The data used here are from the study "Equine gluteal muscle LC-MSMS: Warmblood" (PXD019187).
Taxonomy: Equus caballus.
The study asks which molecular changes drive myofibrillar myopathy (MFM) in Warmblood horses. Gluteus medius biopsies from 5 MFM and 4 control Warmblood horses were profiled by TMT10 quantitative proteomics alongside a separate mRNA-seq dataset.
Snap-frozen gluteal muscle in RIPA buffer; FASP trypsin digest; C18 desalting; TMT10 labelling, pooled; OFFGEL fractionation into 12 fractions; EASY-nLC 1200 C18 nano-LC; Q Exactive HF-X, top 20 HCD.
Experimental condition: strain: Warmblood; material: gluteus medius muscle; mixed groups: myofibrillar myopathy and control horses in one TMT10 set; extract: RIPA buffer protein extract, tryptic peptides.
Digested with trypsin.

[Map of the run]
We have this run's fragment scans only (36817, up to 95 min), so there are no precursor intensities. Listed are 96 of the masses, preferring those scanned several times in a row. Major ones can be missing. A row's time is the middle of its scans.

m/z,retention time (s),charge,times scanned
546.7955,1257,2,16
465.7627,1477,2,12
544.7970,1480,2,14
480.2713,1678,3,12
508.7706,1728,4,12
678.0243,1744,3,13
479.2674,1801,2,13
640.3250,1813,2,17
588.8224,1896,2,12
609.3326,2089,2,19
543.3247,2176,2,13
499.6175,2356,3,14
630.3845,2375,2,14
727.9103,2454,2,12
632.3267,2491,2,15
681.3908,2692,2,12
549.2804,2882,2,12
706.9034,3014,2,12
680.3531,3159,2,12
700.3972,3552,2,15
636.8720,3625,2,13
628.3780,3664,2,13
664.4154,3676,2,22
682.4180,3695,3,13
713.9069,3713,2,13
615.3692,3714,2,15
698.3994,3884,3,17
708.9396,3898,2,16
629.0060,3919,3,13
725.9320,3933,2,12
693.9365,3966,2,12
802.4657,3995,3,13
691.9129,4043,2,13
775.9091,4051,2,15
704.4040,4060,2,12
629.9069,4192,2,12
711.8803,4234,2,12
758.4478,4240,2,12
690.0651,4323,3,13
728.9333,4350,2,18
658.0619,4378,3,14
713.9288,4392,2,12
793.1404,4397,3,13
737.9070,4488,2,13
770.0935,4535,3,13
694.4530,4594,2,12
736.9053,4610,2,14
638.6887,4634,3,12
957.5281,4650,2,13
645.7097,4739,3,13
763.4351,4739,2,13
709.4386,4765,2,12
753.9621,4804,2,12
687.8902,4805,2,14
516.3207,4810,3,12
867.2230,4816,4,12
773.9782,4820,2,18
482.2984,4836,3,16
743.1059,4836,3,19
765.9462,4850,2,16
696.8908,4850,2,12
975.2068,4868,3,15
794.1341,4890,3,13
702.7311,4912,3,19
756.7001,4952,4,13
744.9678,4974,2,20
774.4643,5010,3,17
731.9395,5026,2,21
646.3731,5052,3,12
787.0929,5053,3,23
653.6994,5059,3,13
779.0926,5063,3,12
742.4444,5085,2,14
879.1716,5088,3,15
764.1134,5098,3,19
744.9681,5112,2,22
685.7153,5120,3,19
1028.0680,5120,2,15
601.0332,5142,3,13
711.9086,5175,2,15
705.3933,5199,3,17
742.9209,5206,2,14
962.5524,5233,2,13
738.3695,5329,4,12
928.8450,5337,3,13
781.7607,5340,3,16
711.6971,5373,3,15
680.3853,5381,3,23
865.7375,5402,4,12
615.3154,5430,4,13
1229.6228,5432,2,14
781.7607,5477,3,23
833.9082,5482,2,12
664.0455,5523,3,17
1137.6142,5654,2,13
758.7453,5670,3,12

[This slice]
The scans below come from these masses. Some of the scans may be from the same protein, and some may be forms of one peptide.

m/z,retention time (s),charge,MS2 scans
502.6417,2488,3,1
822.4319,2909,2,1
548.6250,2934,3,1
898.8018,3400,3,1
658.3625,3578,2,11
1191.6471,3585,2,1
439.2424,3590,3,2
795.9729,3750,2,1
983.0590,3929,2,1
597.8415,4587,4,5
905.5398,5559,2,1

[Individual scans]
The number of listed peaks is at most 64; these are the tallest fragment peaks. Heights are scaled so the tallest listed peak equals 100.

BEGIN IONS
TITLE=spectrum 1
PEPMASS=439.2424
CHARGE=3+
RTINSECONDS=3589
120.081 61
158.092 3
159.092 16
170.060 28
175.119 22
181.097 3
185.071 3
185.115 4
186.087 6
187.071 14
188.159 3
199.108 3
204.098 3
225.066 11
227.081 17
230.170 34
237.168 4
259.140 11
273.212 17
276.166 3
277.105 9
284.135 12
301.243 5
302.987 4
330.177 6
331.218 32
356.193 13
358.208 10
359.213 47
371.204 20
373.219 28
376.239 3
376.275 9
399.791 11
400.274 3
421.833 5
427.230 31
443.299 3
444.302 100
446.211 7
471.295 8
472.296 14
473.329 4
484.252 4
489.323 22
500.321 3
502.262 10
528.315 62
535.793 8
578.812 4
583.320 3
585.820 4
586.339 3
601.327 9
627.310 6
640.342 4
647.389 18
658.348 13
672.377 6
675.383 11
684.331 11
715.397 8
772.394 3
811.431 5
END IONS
Identified fragments: 175.119 [y1], 276.166 [y2], 373.219 [y3], 502.262 [y4], 601.327 [y5], 658.348 [y6], 359.213 [b1], 472.296 [b2], 715.397 [b4], 158.092 [y1-NH3], 259.140 [y2-NH3], 356.193 [y3-NH3], 484.252 [y4-H2O], 583.320 [y5-H2O], 331.218 [a1], 444.302 [a2], 159.092 [immonium W], 230.170 [intact tag]
Peptide candidates:
* [TMT6plex]-EIWGVEPTR, firm
Protein: Alpha-1,4 glucan phosphorylase (PYGM, B9A9U9)

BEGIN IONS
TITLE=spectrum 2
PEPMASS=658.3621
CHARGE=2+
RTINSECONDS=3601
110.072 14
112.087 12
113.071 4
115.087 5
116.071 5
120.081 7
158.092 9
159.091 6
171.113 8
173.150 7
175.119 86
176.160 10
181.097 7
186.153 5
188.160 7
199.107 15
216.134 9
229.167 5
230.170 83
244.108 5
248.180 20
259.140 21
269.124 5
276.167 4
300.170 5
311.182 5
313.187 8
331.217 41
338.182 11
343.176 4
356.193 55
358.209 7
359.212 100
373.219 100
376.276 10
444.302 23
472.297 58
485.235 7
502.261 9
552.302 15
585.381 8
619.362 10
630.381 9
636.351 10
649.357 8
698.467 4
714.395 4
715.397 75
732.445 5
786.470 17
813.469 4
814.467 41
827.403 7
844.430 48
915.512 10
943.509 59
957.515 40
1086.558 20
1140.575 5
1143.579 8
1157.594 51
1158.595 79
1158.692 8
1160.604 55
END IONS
Same neutral mass as scan 1, at another charge and at about the same time. The peaks in common include scan 1's b1, b2, b4, y1, y2, y3 and y4.
Identified fragments: 175.119 [y1], 276.167 [y2], 373.219 [y3], 502.261 [y4], 844.430 [y7], 957.515 [y8], 359.212 [b1], 472.297 [b2], 715.397 [b4], 814.467 [b5], 943.509 [b6], 158.092 [y1-NH3], 259.140 [y2-NH3], 356.193 [y3-NH3], 485.235 [y4-NH3], 827.403 [y7-NH3], 331.217 [a1], 444.302 [a2], 630.381 [a3], 786.470 [a5], 915.512 [a6], 649.357 [prec-H2O++], 171.113 [int(PT-CO)], 181.097 [int(PT-H2O)], 199.107 [int(PT)], 244.108 [int(WG)], 300.170 [int(IW)], 343.176 [int(WGV)], 112.087 [immonium R-NH3], 159.091 [immonium W], 230.170 [intact tag]
Peptide candidates:
* [TMT6plex]-EIWGVEPTR, firm
Protein: Alpha-1,4 glucan phosphorylase (PYGM, B9A9U9)

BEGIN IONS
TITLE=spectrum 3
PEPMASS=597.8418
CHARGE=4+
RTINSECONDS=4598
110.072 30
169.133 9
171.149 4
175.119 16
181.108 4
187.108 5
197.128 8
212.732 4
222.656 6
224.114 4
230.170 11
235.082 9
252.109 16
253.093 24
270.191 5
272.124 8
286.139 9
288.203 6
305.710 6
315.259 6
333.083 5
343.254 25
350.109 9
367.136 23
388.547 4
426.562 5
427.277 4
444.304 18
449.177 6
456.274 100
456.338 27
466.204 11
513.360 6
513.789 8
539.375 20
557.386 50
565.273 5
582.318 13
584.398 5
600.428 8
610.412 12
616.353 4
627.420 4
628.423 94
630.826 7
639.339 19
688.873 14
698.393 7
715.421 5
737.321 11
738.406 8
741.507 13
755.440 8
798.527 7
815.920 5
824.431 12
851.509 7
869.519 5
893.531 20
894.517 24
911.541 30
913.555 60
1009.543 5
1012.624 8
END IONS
Identified fragments: 175.119 [y1], 288.203 [y2], 444.304 [y3], 222.656 [y3++], 616.353 [y5], 715.421 [y6], 911.541 [y8], 456.274 [y8++], 513.789 [y9++], 582.318 [y10++], 388.547 [y10+++], 639.339 [y11++], 426.562 [y11+++], 688.873 [y12++], 738.406 [y13++], 824.431 [y15++], 343.254 [b1], 456.338 [b2], 557.386 [b3], 628.423 [b4], 741.507 [b5], 798.527 [b6], 913.555 [b7], 1012.624 [b8], 270.191 [y2-H2O], 427.277 [y3-NH3], 698.393 [y6-NH3], 893.531 [y8-H2O], 894.517 [y8-NH3], 1009.543 [y9-NH3], 630.826 [y11-NH3++], 815.920 [y15-NH3++], 539.375 [b3-H2O], 610.412 [b4-H2O], 315.259 [a1], 600.428 [a4], 169.133 [int(PV-CO)], 197.128 [int(PV)], 224.114 [int(NH-CO)], 252.109 [int(NH)], 253.093 [int(HD)], 272.124 [int(GDV)], 286.139 [int(IGD)], 367.136 [int(NHD)], 466.204 [int(VNHD)], 110.072 [immonium H], 230.170 [intact tag]
Peptide candidates:
* [TMT6plex]-LITAIGDVVNHDPVVGDRLR, firm
Protein: Alpha-1,4 glucan phosphorylase (PYGM, B9A9U9)

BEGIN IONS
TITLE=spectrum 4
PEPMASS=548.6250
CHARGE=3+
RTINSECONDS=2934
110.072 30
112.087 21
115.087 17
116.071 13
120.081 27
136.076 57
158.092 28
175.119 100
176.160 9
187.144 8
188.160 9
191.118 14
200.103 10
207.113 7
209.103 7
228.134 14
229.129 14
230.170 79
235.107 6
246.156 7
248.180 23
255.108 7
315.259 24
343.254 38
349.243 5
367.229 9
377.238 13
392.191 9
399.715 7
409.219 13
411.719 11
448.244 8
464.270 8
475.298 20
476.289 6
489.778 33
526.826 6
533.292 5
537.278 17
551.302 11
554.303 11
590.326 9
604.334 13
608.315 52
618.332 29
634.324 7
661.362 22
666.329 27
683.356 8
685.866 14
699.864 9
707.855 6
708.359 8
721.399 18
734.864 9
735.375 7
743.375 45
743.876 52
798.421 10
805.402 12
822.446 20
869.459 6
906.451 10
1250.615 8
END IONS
Identified fragments: 175.119 [y1], 246.156 [y2], 409.219 [y3], 537.278 [y4], 608.315 [y5], 721.399 [y6], 489.778 [y8++], 634.324 [y11++], 377.238 [b1], 464.270 [b2], 551.302 [b3], 666.329 [b4], 411.719 [b5++], 554.303 [b8++], 618.332 [b9++], 699.864 [b10++], 158.092 [y1-NH3], 229.129 [y2-NH3], 392.191 [y3-NH3], 1250.615 [y11-NH3], 533.292 [b3-H2O], 805.402 [b5-NH3], 906.451 [b6-NH3], 349.243 [a1], 822.446 [prec++], 200.103 [int(AQ)], 207.113 [int(YA-CO)], 235.107 [int(YA)], 112.087 [immonium R-NH3], 120.081 [immonium F], 136.076 [immonium Y], 230.170 [intact tag]
Peptide candidates:
* [TMT6plex]-FSSDRTIAQYAR, firm
Protein: Alpha-1,4 glucan phosphorylase (PYGM, B9A9U9)

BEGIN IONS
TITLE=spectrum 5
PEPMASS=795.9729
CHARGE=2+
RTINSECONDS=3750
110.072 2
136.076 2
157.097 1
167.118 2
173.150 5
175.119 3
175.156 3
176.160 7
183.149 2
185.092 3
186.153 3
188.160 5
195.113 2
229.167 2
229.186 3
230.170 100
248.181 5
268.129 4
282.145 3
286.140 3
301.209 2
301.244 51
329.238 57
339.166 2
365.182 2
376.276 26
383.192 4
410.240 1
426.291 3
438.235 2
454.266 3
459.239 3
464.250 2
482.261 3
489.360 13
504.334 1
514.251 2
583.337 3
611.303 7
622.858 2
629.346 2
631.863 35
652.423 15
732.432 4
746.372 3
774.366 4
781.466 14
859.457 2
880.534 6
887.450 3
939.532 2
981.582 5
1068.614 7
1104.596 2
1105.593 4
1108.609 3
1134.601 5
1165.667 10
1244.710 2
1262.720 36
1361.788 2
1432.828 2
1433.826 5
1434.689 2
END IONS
Identified fragments: 376.276 [y1], 489.360 [y2], 652.423 [y3], 781.466 [y4], 880.534 [y5], 981.582 [y6], 1068.614 [y7], 1165.667 [y8], 583.337 [y8++], 1262.720 [y9], 631.863 [y9++], 329.238 [b1], 426.291 [b2], 939.532 [b7], 1244.710 [y9-H2O], 622.858 [y9-H2O++], 301.244 [a1], 157.097 [int(PS-CO)], 167.118 [int(PP-CO)], 185.092 [int(PS)], 195.113 [int(PP)], 268.129 [int(PST-H2O)], 282.145 [int(PPS)], 286.140 [int(PST)], 383.192 [int(PPST)], 482.261 [int(PPSTV)], 514.251 [int(PSTVE)], 611.303 [int(PPSTVE)], 136.076 [immonium Y], 230.170 [intact tag]
Peptide candidates:
* [TMT6plex]-VPPSTVEYLK[TMT6plex], firm
Protein: Mth938 domain-containing protein (AAMDC, A0A9L0SVG1)

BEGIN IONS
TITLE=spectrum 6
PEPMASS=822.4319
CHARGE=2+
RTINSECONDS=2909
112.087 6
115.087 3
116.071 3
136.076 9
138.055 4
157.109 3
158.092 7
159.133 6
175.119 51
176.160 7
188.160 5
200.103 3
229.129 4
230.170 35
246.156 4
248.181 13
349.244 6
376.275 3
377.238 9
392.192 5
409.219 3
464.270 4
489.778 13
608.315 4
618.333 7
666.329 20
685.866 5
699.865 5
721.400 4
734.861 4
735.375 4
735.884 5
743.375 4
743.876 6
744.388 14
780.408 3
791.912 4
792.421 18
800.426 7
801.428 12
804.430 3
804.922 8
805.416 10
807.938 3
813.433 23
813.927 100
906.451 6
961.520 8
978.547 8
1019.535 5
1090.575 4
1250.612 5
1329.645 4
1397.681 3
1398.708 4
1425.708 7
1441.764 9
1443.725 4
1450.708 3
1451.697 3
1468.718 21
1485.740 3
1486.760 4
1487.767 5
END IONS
Same neutral mass as scan 4, at another charge and at about the same time. Shared peaks include that scan's b9++, b10++, y1, y2, y3, y5, y6 and y8++.
Identified fragments: 175.119 [y1], 246.156 [y2], 409.219 [y3], 608.315 [y5], 721.400 [y6], 978.547 [y8], 489.778 [y8++], 377.238 [b1], 464.270 [b2], 666.329 [b4], 618.333 [b9++], 699.865 [b10++], 157.109 [y1-H2O], 158.092 [y1-NH3], 229.129 [y2-NH3], 392.192 [y3-NH3], 961.520 [y8-NH3], 1250.612 [y11-NH3], 906.451 [b6-NH3], 1019.535 [b7-NH3], 1090.575 [b8-NH3], 349.244 [a1], 813.433 [prec-H2O++], 813.927 [prec-NH3++], 200.103 [int(AQ)], 112.087 [immonium R-NH3], 136.076 [immonium Y], 230.170 [intact tag]
Peptide candidates:
* [TMT6plex]-FSSDRTIAQYAR, firm
Protein: Alpha-1,4 glucan phosphorylase (PYGM, B9A9U9)

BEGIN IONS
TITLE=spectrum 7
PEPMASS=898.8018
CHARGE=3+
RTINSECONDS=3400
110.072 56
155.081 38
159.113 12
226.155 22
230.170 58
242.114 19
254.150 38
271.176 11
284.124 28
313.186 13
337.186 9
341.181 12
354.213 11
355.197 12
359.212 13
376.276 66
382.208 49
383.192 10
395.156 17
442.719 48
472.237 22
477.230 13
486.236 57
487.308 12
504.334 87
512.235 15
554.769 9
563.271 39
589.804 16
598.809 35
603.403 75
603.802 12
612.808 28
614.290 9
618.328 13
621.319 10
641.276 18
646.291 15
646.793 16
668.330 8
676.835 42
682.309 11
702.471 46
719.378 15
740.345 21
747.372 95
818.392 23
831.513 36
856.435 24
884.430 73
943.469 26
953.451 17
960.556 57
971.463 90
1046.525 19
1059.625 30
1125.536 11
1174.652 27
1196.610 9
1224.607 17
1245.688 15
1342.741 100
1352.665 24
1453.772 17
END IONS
Identified fragments: 376.276 [y1], 504.334 [y2], 603.403 [y3], 702.471 [y4], 831.513 [y5], 960.556 [y6], 1059.625 [y7], 1174.652 [y8], 1245.688 [y9], 1342.741 [y10], 359.212 [b1], 618.328 [b4], 747.372 [b5], 884.430 [b6], 442.719 [b6++], 971.463 [b7], 486.236 [b7++], 1125.536 [b9], 563.271 [b9++], 1224.607 [b10], 612.808 [b10++], 1352.665 [b11], 676.835 [b11++], 818.392 [b14++], 487.308 [y2-NH3], 1453.772 [y11-NH3], 953.451 [b7-H2O], 477.230 [b7-H2O++], 603.802 [b10-H2O++], 719.378 [a5], 856.435 [a6], 943.469 [a7], 1196.610 [a10], 155.081 [int(PG)], 242.114 [int(SPG)], 254.150 [int(PGV)], 284.124 [int(PAD)], 341.181 [int(SPGV)], 382.208 [int(PGVQ)], 383.192 [int(PADV)], 512.235 [int(PADVE)], 641.276 [int(PADVEE)], 110.072 [immonium H], 230.170 [intact tag]
Peptide candidates:
* [TMT6plex]-ETGTEHSPGVQPADVEEVVQK[TMT6plex], firm
Protein: Mth938 domain-containing protein (AAMDC, A0A9L0SVG1)

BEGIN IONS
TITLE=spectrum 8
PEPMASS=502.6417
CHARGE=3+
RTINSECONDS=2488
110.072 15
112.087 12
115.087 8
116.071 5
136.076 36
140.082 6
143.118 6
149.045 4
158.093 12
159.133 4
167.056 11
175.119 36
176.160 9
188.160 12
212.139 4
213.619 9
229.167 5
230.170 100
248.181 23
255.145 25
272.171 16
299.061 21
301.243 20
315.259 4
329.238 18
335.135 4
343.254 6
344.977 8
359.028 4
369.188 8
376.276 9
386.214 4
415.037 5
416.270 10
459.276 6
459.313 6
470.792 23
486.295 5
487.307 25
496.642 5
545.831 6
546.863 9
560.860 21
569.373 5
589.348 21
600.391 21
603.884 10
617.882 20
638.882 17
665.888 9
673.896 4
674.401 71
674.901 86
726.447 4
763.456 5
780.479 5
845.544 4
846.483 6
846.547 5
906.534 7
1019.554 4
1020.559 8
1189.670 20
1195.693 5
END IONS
Identified fragments: 175.119 [y1], 272.171 [y2], 386.214 [y3], 906.534 [y5], 545.831 [y7++], 589.348 [y8++], 329.238 [b1], 416.270 [b2], 487.307 [b3], 600.391 [b4], 763.456 [b5], 560.860 [b6++], 617.882 [b7++], 158.093 [y1-NH3], 255.145 [y2-NH3], 369.188 [y3-NH3], 726.447 [y4-NH3], 301.243 [a1], 459.313 [a3], 496.642 [prec-H2O+++], 112.087 [immonium R-NH3], 136.076 [immonium Y], 230.170 [intact tag]
Peptide candidates:
* [TMT6plex]-VSALYK[TMT6plex]NPR, firm
Protein: Alpha-1,4 glucan phosphorylase (PYGM, B9A9U9)

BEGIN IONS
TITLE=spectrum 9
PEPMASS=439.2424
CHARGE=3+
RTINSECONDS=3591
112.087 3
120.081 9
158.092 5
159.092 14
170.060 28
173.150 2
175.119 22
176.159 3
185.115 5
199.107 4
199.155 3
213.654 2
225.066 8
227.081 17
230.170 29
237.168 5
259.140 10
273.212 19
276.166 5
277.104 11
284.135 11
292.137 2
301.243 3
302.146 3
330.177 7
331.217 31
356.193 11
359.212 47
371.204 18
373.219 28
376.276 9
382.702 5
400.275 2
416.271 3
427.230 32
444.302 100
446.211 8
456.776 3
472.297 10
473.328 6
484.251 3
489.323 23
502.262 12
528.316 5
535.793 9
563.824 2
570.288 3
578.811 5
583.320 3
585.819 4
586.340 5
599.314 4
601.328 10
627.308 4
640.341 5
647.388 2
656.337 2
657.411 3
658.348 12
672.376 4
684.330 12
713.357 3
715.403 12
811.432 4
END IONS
Same precursor as scan 1 and at about the same time. The peaks in common include scan 1's b2, b4, y1, y2, y3, y4, y5 and y6.
Identified fragments: 175.119 [y1], 276.166 [y2], 373.219 [y3], 502.262 [y4], 601.328 [y5], 658.348 [y6], 359.212 [b1], 472.297 [b2], 715.403 [b4], 158.092 [y1-NH3], 259.140 [y2-NH3], 356.193 [y3-NH3], 484.251 [y4-H2O], 583.320 [y5-H2O], 331.217 [a1], 444.302 [a2], 199.107 [int(PT)], 112.087 [immonium R-NH3], 159.092 [immonium W], 230.170 [intact tag]
Peptide candidates:
* [TMT6plex]-EIWGVEPTR, firm
Protein: Alpha-1,4 glucan phosphorylase (PYGM, B9A9U9)

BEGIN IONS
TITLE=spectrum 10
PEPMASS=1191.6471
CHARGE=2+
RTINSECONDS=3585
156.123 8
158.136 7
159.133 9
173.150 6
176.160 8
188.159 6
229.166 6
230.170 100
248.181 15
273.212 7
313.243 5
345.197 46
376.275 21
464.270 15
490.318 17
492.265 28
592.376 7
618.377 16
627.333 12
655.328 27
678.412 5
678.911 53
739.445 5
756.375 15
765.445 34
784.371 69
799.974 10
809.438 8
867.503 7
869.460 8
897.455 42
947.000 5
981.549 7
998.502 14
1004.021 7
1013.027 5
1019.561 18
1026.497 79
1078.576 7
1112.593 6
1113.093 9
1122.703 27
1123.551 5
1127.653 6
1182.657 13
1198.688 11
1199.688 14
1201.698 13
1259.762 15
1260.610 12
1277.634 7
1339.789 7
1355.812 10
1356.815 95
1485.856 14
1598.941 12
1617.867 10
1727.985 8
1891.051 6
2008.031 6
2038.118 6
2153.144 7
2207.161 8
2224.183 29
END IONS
Identified fragments: 376.275 [y1], 490.318 [y2], 618.377 [y3], 765.445 [y4], 1122.703 [y5], 1259.762 [y6], 1356.815 [y7], 678.911 [y7++], 1485.856 [y8], 1598.941 [y9], 799.974 [y9++], 1727.985 [y10], 1891.051 [y11], 2038.118 [y12], 1019.561 [y12++], 345.197 [b1], 492.265 [b2], 655.328 [b3], 784.371 [b4], 897.455 [b5], 1026.497 [b6], 1123.551 [b7], 1260.610 [b8], 1617.867 [b9], 809.438 [b9++], 947.000 [b11++], 1004.021 [b12++], 1339.789 [y7-NH3], 464.270 [a2], 627.333 [a3], 756.375 [a4], 869.460 [a5], 998.502 [a6], 1182.657 [prec-H2O++], 592.376 [int(PHK[TMT6plex])], 739.445 [int(PHK[TMT6plex]F)], 867.503 [int(PHK[TMT6plex]FQ)], 981.549 [int(PHK[TMT6plex]FQN)], 230.170 [intact tag]
Peptide candidates:
* [TMT6plex]-DFYELEPHK[TMT6plex]FQNK[TMT6plex], firm
Protein: Alpha-1,4 glucan phosphorylase (PYGM, B9A9U9)

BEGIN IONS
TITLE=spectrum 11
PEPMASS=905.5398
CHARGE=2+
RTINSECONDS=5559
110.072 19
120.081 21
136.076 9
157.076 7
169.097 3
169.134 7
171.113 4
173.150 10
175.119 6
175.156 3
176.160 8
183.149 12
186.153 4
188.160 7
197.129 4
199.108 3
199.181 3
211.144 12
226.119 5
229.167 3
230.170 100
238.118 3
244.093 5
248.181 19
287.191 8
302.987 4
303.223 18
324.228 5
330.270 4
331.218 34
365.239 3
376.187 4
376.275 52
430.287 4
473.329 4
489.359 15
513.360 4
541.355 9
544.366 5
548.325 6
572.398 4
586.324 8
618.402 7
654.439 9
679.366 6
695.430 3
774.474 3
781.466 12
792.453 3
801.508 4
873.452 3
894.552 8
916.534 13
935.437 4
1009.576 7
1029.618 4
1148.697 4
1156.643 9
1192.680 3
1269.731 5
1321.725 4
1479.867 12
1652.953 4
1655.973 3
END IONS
Identified fragments: 376.275 [y1], 489.359 [y2], 618.402 [y3], 781.466 [y4], 894.552 [y5], 1009.576 [y6], 1156.643 [y7], 1269.731 [y8], 1479.867 [y10], 331.218 [b1], 541.355 [b3], 654.439 [b4], 801.508 [b5], 916.534 [b6], 1029.618 [b7], 1192.680 [b8], 1321.725 [b9], 303.223 [a1], 513.360 [a3], 183.149 [int(PI-CO)], 211.144 [int(PI)], 324.228 [int(PIL)], 376.187 [int(LFD)], 586.324 [int(PILFD)], 120.081 [immonium F], 136.076 [immonium Y], 230.170 [intact tag]
Peptide candidates:
* [TMT6plex]-TPILFDIYEIK[TMT6plex], firm
Protein: Annexin (ANXA11, A0A9L0SHJ3)

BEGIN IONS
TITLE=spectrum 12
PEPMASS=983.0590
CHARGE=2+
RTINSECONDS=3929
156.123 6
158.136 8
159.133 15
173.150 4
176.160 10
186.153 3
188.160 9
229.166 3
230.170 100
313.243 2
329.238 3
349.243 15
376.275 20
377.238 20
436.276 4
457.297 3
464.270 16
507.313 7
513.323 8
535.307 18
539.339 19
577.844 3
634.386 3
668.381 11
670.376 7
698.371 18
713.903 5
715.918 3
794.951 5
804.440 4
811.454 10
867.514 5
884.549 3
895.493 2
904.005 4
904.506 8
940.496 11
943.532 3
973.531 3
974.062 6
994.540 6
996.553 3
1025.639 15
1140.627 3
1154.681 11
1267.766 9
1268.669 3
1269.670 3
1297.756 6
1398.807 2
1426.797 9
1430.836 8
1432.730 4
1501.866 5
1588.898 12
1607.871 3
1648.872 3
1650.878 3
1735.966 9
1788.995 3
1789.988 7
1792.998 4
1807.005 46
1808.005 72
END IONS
Identified fragments: 376.275 [y1], 539.339 [y2], 668.381 [y3], 1025.639 [y4], 1154.681 [y5], 577.844 [y5++], 1267.766 [y6], 634.386 [y6++], 1430.836 [y7], 715.918 [y7++], 1501.866 [y8], 1588.898 [y9], 794.951 [y9++], 377.238 [b1], 464.270 [b2], 535.307 [b3], 698.371 [b4], 811.454 [b5], 940.496 [b6], 1297.756 [b7], 1426.797 [b8], 713.903 [b8++], 349.243 [a1], 436.276 [a2], 507.313 [a3], 670.376 [a4], 1398.807 [a8], 974.062 [prec-H2O++], 230.170 [intact tag]
Peptide candidates:
* [TMT6plex]-FSAYLEK[TMT6plex]EYK[TMT6plex], firm
Protein: Alpha-1,4 glucan phosphorylase (PYGM, B9A9U9)

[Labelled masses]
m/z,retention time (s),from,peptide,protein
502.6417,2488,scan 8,[TMT6plex]-VSALYK[TMT6plex]NPR,PYGM
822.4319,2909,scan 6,[TMT6plex]-FSSDRTIAQYAR,PYGM
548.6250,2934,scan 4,[TMT6plex]-FSSDRTIAQYAR,PYGM
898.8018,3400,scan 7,[TMT6plex]-ETGTEHSPGVQPADVEEVVQK[TMT6plex],AAMDC
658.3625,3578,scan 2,[TMT6plex]-EIWGVEPTR,PYGM
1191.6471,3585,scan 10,[TMT6plex]-DFYELEPHK[TMT6plex]FQNK[TMT6plex],PYGM
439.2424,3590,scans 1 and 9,[TMT6plex]-EIWGVEPTR,PYGM
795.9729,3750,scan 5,[TMT6plex]-VPPSTVEYLK[TMT6plex],AAMDC
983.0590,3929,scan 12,[TMT6plex]-FSAYLEK[TMT6plex]EYK[TMT6plex],PYGM
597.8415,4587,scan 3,[TMT6plex]-LITAIGDVVNHDPVVGDRLR,PYGM
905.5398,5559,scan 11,[TMT6plex]-TPILFDIYEIK[TMT6plex],ANXA11

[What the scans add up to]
- Scans 1, 2, 3, 4, 6, 8, 9, 10 and 12: 6 peptides of Alpha-1,4 glucan phosphorylase (PYGM, B9A9U9). These scans cover residues 471-483, 546-555, 623-642, 788-796 and 812-832 of its 842 residues.
- Scans 5 and 7: 2 peptides of Mth938 domain-containing protein (AAMDC, A0A9L0SVG1). These scans cover residues 40-60 and 77-86 of its 122 residues.